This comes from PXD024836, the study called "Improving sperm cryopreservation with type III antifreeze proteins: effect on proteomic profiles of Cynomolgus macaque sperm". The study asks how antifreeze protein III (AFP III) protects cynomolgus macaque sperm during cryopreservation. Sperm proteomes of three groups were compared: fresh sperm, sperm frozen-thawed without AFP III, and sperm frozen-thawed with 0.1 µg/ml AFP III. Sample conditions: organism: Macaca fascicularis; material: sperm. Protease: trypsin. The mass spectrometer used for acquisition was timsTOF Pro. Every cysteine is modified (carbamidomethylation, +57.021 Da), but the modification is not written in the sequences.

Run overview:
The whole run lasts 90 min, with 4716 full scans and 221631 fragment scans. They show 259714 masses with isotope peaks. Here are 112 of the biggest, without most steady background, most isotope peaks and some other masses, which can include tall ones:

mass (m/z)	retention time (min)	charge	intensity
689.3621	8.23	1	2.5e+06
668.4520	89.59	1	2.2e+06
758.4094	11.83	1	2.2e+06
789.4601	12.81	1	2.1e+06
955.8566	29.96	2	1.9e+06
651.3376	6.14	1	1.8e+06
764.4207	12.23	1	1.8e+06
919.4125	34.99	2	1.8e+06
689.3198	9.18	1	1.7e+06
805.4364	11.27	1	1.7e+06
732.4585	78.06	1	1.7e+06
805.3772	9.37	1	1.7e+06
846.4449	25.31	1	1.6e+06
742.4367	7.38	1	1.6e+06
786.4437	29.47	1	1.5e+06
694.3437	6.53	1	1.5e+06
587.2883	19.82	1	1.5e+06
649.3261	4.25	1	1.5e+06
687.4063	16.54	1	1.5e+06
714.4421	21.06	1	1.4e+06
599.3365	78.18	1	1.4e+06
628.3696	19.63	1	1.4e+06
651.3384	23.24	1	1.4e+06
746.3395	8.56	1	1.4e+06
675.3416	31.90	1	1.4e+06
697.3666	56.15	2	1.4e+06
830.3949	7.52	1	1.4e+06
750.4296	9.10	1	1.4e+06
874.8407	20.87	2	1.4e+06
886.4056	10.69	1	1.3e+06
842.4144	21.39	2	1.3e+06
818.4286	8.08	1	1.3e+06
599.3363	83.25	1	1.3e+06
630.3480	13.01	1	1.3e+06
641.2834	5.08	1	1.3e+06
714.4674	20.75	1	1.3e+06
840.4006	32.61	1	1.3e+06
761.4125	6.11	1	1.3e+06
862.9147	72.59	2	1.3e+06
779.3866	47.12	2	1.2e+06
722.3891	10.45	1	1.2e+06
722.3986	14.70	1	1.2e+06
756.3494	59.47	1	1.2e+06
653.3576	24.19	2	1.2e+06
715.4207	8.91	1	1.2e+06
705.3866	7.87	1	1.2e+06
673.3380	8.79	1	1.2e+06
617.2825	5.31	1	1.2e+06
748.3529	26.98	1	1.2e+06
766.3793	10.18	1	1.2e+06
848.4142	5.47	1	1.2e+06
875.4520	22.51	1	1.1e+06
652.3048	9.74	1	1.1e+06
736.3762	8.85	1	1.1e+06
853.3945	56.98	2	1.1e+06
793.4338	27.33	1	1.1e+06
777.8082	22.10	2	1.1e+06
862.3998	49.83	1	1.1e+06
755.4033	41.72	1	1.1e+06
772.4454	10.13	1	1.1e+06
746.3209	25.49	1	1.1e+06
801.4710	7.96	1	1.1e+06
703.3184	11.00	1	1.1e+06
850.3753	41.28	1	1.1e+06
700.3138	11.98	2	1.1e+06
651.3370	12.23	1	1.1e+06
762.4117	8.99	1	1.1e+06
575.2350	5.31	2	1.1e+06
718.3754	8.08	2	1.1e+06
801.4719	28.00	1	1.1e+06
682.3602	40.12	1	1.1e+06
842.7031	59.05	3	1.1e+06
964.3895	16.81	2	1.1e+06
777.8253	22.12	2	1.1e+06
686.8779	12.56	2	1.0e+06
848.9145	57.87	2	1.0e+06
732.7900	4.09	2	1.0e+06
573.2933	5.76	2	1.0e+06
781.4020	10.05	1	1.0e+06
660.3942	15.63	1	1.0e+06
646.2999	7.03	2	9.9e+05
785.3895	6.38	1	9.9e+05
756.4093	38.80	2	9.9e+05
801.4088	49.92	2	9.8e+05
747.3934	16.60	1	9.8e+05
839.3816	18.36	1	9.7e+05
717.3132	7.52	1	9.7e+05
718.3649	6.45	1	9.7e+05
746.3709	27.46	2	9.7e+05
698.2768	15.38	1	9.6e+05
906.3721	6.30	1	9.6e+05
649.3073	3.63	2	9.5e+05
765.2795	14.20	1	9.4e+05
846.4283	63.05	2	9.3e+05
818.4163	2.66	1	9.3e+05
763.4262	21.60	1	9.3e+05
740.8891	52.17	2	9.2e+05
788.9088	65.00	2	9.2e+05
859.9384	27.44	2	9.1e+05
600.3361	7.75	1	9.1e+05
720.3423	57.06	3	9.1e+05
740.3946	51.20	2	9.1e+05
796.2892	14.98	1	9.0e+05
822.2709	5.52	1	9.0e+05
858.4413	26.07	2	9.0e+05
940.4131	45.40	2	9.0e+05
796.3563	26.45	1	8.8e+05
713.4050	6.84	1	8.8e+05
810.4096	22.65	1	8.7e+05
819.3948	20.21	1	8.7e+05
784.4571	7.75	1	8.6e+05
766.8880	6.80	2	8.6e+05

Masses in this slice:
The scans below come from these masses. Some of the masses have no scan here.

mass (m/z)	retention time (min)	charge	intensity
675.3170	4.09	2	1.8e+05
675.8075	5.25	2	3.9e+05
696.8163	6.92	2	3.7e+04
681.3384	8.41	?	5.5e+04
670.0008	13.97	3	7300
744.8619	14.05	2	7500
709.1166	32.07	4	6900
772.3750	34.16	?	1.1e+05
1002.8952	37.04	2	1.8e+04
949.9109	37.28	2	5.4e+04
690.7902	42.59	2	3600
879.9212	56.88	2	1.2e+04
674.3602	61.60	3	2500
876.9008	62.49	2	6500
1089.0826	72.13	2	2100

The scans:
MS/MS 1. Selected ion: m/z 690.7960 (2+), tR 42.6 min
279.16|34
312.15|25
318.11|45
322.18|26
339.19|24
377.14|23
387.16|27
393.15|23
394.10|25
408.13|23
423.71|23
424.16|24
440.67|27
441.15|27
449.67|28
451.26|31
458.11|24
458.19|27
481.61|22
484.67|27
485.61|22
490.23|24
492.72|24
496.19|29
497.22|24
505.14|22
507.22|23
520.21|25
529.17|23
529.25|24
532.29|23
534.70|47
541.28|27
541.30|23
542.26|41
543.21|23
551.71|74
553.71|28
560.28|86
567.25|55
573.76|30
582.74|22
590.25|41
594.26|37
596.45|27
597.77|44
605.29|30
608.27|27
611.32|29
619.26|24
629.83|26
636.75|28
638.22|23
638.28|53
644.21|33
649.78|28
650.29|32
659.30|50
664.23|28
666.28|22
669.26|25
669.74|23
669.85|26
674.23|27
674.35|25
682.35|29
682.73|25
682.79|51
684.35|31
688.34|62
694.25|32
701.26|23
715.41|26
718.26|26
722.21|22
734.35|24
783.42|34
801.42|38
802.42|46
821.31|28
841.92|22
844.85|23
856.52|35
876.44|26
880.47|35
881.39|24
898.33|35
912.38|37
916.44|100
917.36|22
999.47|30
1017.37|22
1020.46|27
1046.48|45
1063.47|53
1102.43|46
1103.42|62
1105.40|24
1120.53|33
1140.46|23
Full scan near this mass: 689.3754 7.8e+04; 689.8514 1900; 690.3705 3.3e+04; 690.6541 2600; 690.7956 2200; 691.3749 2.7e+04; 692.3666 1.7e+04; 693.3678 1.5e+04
Best hit: GEMM(+15.99)DLQHGSLF (prob. 0.99)
Ion assignments: 318.11 b3, 408.13 int. EMM(+15.99), 542.26 y5-H2O, 551.71 b10++, 560.28 y5, 597.77 y10++, 608.27 b11++, 688.34 y6, 783.42 y7-H2O, 801.42 y7, 821.31 b7, 916.44 y8, 1063.47 y9, 1102.43 b10

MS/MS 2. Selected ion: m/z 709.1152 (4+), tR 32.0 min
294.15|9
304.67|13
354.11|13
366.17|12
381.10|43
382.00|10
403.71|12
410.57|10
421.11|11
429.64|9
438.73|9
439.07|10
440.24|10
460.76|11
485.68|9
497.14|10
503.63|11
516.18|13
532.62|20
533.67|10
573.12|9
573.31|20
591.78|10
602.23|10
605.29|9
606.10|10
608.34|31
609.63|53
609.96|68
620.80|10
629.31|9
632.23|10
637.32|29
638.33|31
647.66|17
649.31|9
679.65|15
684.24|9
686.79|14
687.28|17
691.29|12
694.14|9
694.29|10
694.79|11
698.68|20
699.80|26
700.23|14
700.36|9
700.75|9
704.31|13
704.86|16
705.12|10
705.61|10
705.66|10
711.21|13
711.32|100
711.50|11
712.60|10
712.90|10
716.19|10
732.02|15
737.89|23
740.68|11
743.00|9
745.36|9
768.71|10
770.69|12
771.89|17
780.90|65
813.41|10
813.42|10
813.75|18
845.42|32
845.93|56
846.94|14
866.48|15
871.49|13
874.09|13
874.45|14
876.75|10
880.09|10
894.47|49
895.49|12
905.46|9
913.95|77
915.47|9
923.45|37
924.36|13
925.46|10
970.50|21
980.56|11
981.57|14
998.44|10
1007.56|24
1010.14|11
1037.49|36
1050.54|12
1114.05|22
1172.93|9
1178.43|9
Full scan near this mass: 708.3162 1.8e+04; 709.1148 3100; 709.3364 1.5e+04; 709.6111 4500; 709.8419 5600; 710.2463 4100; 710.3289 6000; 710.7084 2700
Best hit: GRPSPLQSAIHESYGRPEEQVLINR (prob. 0.90)
Ion assignments: 294.15 b3-NH3, 304.67 b6++, 403.71 b8-NH3++, 438.73 b9-H2O++, 608.34 b6, 609.63 y15+++, 609.96 y15+++ 13C, 637.32 b12++, 704.86 p-NH3++++, 705.12 p-NH3++++ 13C, 740.68 b20+++, 771.89 y13-H2O++, 780.90 y13++, 845.42 y14++, 845.93 y14++ 13C, 866.48 a9, 871.49 y7, 894.47 b9, 913.95 y15++, 970.50 y16++, 1007.56 b10, 1037.49 b19-H2O++

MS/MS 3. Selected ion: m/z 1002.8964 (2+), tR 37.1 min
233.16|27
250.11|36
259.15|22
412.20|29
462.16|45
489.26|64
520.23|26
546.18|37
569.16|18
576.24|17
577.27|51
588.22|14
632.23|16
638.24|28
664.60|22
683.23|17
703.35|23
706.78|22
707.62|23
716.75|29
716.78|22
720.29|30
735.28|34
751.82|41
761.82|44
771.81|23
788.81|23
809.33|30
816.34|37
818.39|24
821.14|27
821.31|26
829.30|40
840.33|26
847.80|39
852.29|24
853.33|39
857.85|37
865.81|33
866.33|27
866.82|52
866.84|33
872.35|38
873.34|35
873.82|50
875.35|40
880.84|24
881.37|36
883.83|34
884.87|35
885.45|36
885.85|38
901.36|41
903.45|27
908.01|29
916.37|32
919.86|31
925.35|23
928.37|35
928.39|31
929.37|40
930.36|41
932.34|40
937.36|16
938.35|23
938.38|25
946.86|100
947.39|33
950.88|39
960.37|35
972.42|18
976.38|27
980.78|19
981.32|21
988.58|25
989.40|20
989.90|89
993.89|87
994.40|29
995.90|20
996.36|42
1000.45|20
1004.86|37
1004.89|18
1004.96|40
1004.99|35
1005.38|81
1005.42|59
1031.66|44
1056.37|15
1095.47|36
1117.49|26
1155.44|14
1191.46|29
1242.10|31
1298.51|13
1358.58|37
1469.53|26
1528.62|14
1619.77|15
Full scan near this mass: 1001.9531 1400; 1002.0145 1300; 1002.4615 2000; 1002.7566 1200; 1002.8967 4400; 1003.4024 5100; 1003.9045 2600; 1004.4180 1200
Best hit: unassigned

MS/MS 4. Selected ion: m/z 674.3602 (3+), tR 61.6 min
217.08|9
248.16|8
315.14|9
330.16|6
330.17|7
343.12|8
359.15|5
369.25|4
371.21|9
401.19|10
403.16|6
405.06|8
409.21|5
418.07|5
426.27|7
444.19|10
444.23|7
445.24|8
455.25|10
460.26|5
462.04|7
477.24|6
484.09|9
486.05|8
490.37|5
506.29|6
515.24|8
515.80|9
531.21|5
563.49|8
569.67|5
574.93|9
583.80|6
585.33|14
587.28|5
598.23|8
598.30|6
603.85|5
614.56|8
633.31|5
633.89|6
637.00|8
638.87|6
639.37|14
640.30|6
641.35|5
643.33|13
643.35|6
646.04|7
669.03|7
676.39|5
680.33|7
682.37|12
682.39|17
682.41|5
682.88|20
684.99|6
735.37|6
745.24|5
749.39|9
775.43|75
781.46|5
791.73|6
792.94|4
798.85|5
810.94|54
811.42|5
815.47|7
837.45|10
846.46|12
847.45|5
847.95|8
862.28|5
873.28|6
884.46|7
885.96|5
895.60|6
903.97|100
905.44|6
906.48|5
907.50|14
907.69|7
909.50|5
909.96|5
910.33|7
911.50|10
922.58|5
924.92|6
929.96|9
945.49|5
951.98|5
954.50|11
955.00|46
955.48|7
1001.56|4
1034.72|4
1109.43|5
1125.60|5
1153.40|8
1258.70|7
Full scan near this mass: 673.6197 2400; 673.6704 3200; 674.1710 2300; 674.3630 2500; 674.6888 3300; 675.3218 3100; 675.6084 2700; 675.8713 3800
Best hit: LTDAAWSPIRPAVFFTTK (prob. 0.99)
Ion assignments: 248.16 y2, 330.17 b3, 359.15 int. TDAA, 638.87 y11++, 640.30 b6-H2O, 643.35 y5, 682.39 y12++, 775.43 y13++, 810.94 y14++, 837.45 y15-H2O++, 846.46 y15++, 903.97 y16++, 945.49 y17-H2O++, 954.50 y17++, 955.48 b9

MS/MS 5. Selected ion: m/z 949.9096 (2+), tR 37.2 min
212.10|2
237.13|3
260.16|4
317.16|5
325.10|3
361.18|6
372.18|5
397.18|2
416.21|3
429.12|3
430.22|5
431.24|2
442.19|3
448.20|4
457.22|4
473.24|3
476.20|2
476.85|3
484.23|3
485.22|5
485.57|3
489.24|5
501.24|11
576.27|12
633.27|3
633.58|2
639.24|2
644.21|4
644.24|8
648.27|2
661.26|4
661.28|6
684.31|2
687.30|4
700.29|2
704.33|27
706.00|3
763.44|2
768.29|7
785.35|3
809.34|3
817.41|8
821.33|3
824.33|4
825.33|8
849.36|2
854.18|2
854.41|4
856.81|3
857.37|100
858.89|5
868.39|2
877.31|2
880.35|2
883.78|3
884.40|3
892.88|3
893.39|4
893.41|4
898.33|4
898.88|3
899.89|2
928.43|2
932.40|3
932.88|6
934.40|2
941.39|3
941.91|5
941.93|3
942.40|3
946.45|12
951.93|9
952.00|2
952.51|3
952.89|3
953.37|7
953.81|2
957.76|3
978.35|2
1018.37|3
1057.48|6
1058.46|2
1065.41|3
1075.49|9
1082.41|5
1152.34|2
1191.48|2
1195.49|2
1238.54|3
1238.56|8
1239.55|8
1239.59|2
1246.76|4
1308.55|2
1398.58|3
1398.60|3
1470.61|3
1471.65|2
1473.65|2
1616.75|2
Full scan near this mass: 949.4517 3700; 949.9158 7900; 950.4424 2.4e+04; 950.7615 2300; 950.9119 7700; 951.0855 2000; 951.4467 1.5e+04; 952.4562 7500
Best hit: NAPFACYEEIQSQADR (prob. 0.99)
Ion assignments: 361.18 y3, 489.24 y4, 501.24 b5, 576.27 y5, 644.24 b6-NH3, 661.28 b6, 687.30 y6-NH3, 704.33 y6, 768.29 int. PFACYE, 817.41 y7, 824.33 b7, 857.37 y14++, 884.40 y15-NH3++, 892.88 y15++, 893.39 y15++ 13C, 928.43 y8-H2O, 941.39 p-NH3++, 946.45 y8, 953.37 b8, 1057.48 y9-H2O, 1058.46 y9-NH3, 1065.41 b9-NH3, 1075.49 y9, 1082.41 b9, 1195.49 b10, 1238.56 y10, 1239.55 y10 13C, 1398.60 y11

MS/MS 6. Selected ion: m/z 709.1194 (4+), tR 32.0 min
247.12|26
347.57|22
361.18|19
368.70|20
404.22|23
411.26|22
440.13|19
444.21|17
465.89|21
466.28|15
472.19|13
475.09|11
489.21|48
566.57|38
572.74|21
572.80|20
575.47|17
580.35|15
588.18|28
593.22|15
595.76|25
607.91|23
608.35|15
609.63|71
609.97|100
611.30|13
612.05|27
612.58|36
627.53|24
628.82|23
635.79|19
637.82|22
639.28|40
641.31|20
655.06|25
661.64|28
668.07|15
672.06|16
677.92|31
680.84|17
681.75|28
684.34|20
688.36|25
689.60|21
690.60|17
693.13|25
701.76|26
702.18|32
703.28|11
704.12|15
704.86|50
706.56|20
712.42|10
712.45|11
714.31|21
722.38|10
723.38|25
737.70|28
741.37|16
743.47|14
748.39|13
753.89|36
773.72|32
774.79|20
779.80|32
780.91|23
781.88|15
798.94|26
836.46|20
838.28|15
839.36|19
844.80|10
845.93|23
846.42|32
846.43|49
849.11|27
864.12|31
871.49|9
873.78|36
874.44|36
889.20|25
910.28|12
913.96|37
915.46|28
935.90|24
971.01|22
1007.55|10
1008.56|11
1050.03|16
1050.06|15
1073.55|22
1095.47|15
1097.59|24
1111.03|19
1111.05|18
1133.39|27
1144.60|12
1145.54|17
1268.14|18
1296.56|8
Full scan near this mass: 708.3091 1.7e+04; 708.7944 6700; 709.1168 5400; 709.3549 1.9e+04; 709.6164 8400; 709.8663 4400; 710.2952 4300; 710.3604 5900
The same precursor as scan 2 and at about the same time. Shared peaks include scan 2's b6, b10, y7, y13++ and y15++.
Best hit: GRPSPLQSAIHESYGRPEEQVLINR (prob. 0.90)
Ion assignments: 368.70 b7++, 608.35 b6, 628.82 b12-NH3++, 704.86 p-NH3++++, 773.72 b21+++, 780.91 y13++, 781.88 b15-H2O++, 849.11 b23+++, 871.49 y7, 913.96 y15++, 1007.55 b10, 1097.59 y9, 1144.60 b11

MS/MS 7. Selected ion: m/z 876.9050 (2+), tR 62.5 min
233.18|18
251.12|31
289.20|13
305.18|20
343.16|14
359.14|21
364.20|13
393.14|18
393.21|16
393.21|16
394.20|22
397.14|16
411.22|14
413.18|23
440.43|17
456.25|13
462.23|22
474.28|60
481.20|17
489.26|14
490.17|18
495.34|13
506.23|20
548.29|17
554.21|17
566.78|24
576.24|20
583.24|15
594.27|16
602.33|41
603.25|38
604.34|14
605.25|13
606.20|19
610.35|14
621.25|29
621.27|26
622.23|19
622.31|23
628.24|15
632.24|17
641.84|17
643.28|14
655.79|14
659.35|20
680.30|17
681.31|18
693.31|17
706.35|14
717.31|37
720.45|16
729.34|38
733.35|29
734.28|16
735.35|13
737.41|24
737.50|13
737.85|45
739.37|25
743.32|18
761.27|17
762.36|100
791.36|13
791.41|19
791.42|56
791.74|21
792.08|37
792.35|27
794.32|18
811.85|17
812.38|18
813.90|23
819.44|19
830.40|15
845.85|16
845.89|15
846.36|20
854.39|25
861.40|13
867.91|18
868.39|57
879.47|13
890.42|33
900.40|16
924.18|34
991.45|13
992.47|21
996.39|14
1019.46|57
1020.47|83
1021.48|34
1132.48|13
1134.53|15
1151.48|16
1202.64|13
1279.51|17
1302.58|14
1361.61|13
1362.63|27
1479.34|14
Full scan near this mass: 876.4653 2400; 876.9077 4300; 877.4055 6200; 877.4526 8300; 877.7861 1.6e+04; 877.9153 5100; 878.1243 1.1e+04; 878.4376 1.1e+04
Best hit: MFINDLEQCQWIR (prob. 0.99)
Ion assignments: 251.12 a2, 343.16 int. IND, 364.20 a3, 474.28 y3, 506.23 b4, 566.78 y8++, 602.33 y4, 603.25 b5-H2O, 621.27 b5, 681.31 y10++, 717.31 b6-NH3, 729.34 y11-NH3++, 737.85 y11++, 762.36 y5, 846.36 b7-NH3, 867.91 p-H2O++, 868.39 p-NH3++, 890.42 y6, 991.45 b8, 1019.46 y7, 1151.48 b9, 1279.51 b10, 1361.61 y10

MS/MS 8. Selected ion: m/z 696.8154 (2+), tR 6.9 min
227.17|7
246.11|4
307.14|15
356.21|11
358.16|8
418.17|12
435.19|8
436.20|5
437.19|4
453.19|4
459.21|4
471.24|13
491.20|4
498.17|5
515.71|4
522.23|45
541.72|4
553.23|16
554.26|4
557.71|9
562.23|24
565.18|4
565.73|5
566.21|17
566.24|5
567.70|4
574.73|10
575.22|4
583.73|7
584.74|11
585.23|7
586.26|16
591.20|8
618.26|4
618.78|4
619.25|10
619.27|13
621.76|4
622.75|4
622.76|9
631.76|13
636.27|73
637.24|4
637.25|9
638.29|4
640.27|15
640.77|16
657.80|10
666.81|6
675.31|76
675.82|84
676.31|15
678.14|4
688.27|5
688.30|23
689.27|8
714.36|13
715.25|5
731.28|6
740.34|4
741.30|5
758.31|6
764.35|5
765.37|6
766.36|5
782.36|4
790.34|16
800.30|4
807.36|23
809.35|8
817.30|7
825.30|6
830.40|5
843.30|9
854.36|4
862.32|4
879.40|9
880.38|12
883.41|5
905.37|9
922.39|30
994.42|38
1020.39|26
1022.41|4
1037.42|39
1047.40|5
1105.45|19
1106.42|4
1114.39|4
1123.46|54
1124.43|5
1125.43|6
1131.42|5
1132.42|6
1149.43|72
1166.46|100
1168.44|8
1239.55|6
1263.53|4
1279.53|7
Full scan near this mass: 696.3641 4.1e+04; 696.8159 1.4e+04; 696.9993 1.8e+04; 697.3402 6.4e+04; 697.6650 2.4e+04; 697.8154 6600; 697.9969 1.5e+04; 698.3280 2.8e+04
Best hit: LIEDDK(+43.01)NSQCK (prob. 0.90)
Ion assignments: 227.17 b2, 307.14 y2, 356.21 b3, 358.16 int. IED, 418.17 y3-NH3, 435.19 y3, 436.20 b7++, 453.19 y7-NH3++, 471.24 b4, 522.23 y4, 574.73 y9-H2O++, 575.22 y9-NH3++, 583.73 y9++, 586.26 b5, 618.26 y5-H2O, 631.76 y10-NH3++, 636.27 y5, 640.27 y10++, 640.77 y10++ 13C, 688.30 p-NH3++, 740.34 b6-NH3, 790.34 y6-NH3, 807.36 y6, 905.37 y7-NH3, 922.39 y7, 1020.39 y8-NH3, 1037.42 y8, 1149.43 y9-NH3, 1166.46 y9, 1279.53 y10

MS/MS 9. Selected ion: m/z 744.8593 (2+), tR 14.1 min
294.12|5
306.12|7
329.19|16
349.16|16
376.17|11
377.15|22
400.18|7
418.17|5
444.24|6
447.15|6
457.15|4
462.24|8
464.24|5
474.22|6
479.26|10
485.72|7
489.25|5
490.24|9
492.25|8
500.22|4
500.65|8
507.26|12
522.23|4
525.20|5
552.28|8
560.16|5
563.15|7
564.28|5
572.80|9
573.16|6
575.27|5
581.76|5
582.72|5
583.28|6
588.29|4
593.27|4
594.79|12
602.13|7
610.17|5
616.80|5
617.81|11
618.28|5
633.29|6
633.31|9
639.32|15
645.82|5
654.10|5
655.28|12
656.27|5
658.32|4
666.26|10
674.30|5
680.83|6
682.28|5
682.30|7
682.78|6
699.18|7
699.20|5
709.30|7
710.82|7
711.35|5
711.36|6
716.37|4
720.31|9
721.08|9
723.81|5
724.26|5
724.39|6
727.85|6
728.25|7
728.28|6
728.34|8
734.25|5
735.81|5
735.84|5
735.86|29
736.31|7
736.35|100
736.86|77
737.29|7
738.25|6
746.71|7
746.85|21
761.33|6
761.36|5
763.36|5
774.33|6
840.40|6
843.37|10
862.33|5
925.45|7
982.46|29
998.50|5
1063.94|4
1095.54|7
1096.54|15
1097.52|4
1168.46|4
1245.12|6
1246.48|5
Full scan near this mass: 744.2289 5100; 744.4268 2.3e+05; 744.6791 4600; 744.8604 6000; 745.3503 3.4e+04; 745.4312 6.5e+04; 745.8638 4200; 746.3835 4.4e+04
Best hit: QAGHLGSQAFYPGR (prob. 0.99)
Ion assignments: 329.19 y3, 376.17 b4-H2O, 377.15 b4-NH3, 479.26 a5, 489.25 b5-H2O, 490.24 b5-NH3, 492.25 y4, 507.26 b5, 564.28 b6, 616.80 y11++, 633.31 b7-H2O, 639.32 y5, 680.83 y13++, 735.86 p-H2O++, 736.35 p-NH3++, 761.36 b8-H2O, 925.45 y8, 982.46 y9, 1095.54 y10

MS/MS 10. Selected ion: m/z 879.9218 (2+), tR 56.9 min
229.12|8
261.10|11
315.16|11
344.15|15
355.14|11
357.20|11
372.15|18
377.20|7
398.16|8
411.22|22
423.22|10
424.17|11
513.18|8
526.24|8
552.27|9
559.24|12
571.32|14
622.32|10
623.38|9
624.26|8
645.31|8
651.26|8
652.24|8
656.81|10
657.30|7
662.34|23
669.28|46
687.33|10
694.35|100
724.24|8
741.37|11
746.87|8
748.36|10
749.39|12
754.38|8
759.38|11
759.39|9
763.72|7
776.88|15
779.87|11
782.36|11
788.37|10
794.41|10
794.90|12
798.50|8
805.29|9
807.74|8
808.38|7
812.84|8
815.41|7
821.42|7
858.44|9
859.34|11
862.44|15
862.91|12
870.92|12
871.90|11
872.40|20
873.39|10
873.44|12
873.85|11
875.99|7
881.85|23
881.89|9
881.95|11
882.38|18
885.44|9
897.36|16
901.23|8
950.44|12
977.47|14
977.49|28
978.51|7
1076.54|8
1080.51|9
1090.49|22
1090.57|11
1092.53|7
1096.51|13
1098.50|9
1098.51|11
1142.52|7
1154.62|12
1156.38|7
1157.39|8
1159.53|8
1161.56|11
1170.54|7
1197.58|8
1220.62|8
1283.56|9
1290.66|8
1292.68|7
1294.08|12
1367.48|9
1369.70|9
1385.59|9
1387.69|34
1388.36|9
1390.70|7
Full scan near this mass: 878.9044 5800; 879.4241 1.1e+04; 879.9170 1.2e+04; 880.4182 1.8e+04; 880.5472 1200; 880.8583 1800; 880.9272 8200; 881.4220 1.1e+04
Best hit: GDAQPAEIDSLWEISK (prob. 0.90)
Ion assignments: 372.15 b4, 411.22 int. PAEI, 645.31 y5-NH3, 651.26 b7-H2O, 652.24 b7-NH3, 662.34 y5, 669.28 b7, 694.35 y12++, 749.39 y13-H2O++, 782.36 b8, 862.44 y7, 870.92 p-H2O++, 977.49 y8, 1090.57 y9, 1283.56 b12, 1290.66 y11, 1369.70 y12-H2O, 1387.69 y12

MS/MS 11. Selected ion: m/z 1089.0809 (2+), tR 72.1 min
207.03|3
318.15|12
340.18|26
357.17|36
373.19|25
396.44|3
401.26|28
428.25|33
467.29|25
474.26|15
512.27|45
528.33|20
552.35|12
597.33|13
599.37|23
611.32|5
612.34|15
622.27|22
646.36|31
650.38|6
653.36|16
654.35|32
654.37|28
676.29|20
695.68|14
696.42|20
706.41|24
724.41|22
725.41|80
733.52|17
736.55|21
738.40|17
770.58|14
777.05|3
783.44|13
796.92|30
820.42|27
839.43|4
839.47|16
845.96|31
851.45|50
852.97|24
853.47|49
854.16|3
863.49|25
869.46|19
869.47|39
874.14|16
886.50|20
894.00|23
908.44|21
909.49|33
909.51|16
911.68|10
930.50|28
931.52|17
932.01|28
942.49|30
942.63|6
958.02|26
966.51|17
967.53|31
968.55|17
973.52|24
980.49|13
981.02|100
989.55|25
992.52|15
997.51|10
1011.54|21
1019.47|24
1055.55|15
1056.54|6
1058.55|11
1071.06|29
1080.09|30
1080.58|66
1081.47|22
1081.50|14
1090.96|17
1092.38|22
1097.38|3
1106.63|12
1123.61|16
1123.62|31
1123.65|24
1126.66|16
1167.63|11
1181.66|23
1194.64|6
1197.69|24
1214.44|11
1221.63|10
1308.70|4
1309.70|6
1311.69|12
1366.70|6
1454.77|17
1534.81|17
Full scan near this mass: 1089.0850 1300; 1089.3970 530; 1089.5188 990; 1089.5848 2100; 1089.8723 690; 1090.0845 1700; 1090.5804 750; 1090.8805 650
Best hit: PLETAVIGQTLGQGPAGLVGTPT (prob. 0.80)
Ion assignments: 340.18 b3, 357.17 y4-H2O, 474.26 y5, 512.27 b5, 611.32 b6, 696.42 a7, 706.41 b7-H2O, 724.41 b7, 851.45 y10-H2O, 869.47 y10, 909.51 b9, 980.49 y11-NH3, 992.52 b10-H2O, 997.51 y11, 1080.09 p-H2O++, 1080.58 p-NH3++, 1123.65 b11, 1167.63 y13, 1308.70 b13

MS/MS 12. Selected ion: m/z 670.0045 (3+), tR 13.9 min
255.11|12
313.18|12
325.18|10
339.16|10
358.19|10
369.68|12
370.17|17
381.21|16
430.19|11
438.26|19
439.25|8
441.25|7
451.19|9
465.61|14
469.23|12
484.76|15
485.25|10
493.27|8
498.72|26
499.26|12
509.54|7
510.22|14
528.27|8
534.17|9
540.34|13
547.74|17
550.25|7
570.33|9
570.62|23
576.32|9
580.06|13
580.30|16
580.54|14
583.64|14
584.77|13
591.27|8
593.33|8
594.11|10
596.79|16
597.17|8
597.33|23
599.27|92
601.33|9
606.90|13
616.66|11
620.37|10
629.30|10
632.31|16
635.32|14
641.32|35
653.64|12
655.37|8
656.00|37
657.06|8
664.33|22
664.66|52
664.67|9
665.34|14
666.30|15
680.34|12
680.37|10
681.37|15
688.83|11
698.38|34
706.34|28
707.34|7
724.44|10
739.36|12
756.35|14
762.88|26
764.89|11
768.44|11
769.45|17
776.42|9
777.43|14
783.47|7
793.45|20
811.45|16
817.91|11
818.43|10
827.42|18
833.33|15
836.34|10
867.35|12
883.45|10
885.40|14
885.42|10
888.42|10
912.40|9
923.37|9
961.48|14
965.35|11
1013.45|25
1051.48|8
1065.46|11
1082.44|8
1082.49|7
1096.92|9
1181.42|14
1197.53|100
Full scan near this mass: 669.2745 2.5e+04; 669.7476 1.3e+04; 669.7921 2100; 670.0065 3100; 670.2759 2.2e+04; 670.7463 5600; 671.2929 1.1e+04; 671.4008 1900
Best hit: (+43.01)-SPKQITIPSQEQEHSQK (prob. 0.50); SPK(+43.01)QITIPSQEQEHSQK (prob. 0.30)
The peaks do not settle the modification site.
Ion assignments (top candidate): 339.16 b3-NH3, 369.68 y6-H2O++, 370.17 y6-NH3++, 498.72 y8-NH3++, 499.26 y4, 580.30 b5-NH3, 597.33 b5, 599.27 y10++, 664.33 p-NH3+++, 680.37 b6-H2O, 698.38 b6, 706.34 y12++, 756.35 y6, 762.88 y13++, 783.47 a7, 793.45 b7-H2O, 811.45 b7, 817.91 y14-H2O++, 885.40 y7, 1013.45 y8, 1082.49 y9-H2O, 1197.53 y10

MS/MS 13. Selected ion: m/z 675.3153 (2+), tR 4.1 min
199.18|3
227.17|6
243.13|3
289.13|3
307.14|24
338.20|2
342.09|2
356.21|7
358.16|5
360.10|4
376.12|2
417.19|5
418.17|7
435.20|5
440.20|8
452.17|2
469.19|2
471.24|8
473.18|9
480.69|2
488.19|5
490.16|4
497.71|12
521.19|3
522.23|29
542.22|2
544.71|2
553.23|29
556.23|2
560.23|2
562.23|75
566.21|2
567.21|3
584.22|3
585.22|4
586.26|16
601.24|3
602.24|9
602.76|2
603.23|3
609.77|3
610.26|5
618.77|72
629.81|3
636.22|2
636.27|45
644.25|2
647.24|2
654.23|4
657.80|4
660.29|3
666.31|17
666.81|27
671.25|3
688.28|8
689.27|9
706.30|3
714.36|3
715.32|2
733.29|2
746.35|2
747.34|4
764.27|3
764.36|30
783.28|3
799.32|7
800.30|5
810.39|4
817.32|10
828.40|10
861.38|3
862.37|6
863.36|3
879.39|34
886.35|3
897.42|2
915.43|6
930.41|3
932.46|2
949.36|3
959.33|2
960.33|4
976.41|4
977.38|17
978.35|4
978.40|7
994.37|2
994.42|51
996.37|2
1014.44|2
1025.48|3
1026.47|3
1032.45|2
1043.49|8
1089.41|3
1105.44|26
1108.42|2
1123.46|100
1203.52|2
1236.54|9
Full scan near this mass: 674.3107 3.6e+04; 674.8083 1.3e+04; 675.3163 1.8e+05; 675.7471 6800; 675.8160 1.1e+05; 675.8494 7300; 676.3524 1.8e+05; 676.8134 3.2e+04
Relative to scan 8, this peptide measures about 43.00 Da lighter. Shared peaks include scan 8's b2, b3, b4, b5, y2, y3, y4 and y5. Moved by the same mass, divided by the ion's charge: that scan's y6 to 764.36, y7 to 879.39, y8 to 994.42, y9 to 1123.46, y9++ to 562.23.
Best hit: LIEDDKNSQCK (prob. 0.99)
Ion assignments: 199.18 a2, 227.17 b2, 243.13 int. IE, 307.14 y2, 338.20 b3-H2O, 342.09 int. EDD-H2O, 356.21 b3, 358.16 int. IED, 360.10 int. EDD, 376.12 int. SQC, 417.19 y3-H2O, 418.17 y3-NH3, 435.20 y3, 440.20 y7++, 471.24 b4, 473.18 int. IEDD, 488.19 int. EDDK, 490.16 int. NSQC, 497.71 y8++, 522.23 y4, 553.23 y9-H2O++, 562.23 y9++, 586.26 b5, 609.77 y10-H2O++, 610.26 y10-NH3++, 618.77 y10++, 636.27 y5, 666.31 p-H2O++, 666.81 p-NH3++, 714.36 b6, 746.35 y6-H2O, 747.34 y6-NH3, 764.36 y6, 810.39 b7-H2O, 828.40 b7, 861.38 y7-H2O, 879.39 y7, 897.42 b8-H2O, 915.43 b8, 976.41 y8-H2O, 977.38 y8-NH3, 994.42 y8, 1025.48 b9-H2O, 1043.49 b9, 1105.44 y9-H2O, 1123.46 y9, 1203.52 b10, 1236.54 y10

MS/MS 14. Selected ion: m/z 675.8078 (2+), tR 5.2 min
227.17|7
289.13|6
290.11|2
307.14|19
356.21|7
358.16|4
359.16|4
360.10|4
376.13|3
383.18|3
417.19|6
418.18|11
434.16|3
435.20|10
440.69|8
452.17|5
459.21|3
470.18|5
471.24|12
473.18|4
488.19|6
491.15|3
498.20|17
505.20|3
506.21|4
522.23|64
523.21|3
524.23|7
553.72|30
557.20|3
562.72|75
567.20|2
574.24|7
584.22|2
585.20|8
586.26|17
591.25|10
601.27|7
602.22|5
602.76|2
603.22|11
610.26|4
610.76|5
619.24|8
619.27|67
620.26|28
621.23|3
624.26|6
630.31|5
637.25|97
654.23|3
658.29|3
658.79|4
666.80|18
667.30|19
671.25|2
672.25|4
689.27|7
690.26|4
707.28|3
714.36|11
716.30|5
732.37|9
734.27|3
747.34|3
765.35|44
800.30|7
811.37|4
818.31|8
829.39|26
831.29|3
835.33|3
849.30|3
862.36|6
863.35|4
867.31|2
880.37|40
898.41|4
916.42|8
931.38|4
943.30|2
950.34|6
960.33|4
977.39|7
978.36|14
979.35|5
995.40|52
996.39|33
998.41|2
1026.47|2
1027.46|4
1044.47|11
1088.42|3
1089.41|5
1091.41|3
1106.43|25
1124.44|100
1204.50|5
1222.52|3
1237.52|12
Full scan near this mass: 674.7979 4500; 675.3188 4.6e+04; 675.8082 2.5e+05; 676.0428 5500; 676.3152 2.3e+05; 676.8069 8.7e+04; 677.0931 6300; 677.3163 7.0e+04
Against scan 13, this peptide measures about 0.99 Da heavier. The peaks in common include that scan's b2, b3, b4, b5, b6, y2, y3 and y4. Shifted by that mass: scan 13's b7 to 829.39, b8 to 916.42, b9 to 1044.47, b10 to 1204.50, y5 to 637.25.
Best hit: LIEDDKN(+0.98)SQCK (prob. 0.99)
Ion assignments: 227.17 b2, 289.13 y2-H2O, 290.11 y2-NH3, 307.14 y2, 356.21 b3, 358.16 int. IED, 359.16 int. DDK, 360.10 int. EDD, 376.13 int. SQC, 383.18 y6++, 417.19 y3-H2O, 435.20 y3, 440.69 y7++, 459.21 int. KN(+0.98)SQ, 471.24 b4, 473.18 int. IEDD, 488.19 int. EDDK, 491.15 int. N(+0.98)SQC, 498.20 y8++, 505.20 y4-NH3, 522.23 y4, 553.72 y9-H2O++, 562.72 y9++, 586.26 b5, 602.76 b10++, 610.26 y10-H2O++, 610.76 y10-H2O++ 13C, 619.24 y5-H2O, 619.27 y10++, 637.25 y5, 666.80 p-H2O++, 667.30 p-NH3++, 714.36 b6, 747.34 y6-H2O, 765.35 y6, 811.37 b7-H2O, 829.39 b7, 862.36 y7-H2O, 863.35 y7-NH3, 880.37 y7, 898.41 b8-H2O, 916.42 b8, 977.39 y8-H2O, 995.40 y8, 1026.47 b9-H2O, 1044.47 b9, 1106.43 y9-H2O, 1124.44 y9, 1204.50 b10, 1237.52 y10

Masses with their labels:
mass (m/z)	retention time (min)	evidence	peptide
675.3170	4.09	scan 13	LIEDDKNSQCK
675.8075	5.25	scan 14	LIEDDKN(+0.98)SQCK
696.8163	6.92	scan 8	LIEDDK(+43.01)NSQCK
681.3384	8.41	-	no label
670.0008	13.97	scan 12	(+43.01)-SPKQITIPSQEQEHSQK (only a guess)
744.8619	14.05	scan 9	QAGHLGSQAFYPGR
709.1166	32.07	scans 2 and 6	GRPSPLQSAIHESYGRPEEQVLINR
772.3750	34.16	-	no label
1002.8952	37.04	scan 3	no label
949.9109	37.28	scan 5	NAPFACYEEIQSQADR
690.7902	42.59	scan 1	GEMM(+15.99)DLQHGSLF
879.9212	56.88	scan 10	GDAQPAEIDSLWEISK
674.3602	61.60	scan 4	LTDAAWSPIRPAVFFTTK
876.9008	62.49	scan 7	MFINDLEQCQWIR
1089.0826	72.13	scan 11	PLETAVIGQTLGQGPAGLVGTPT (uncertain)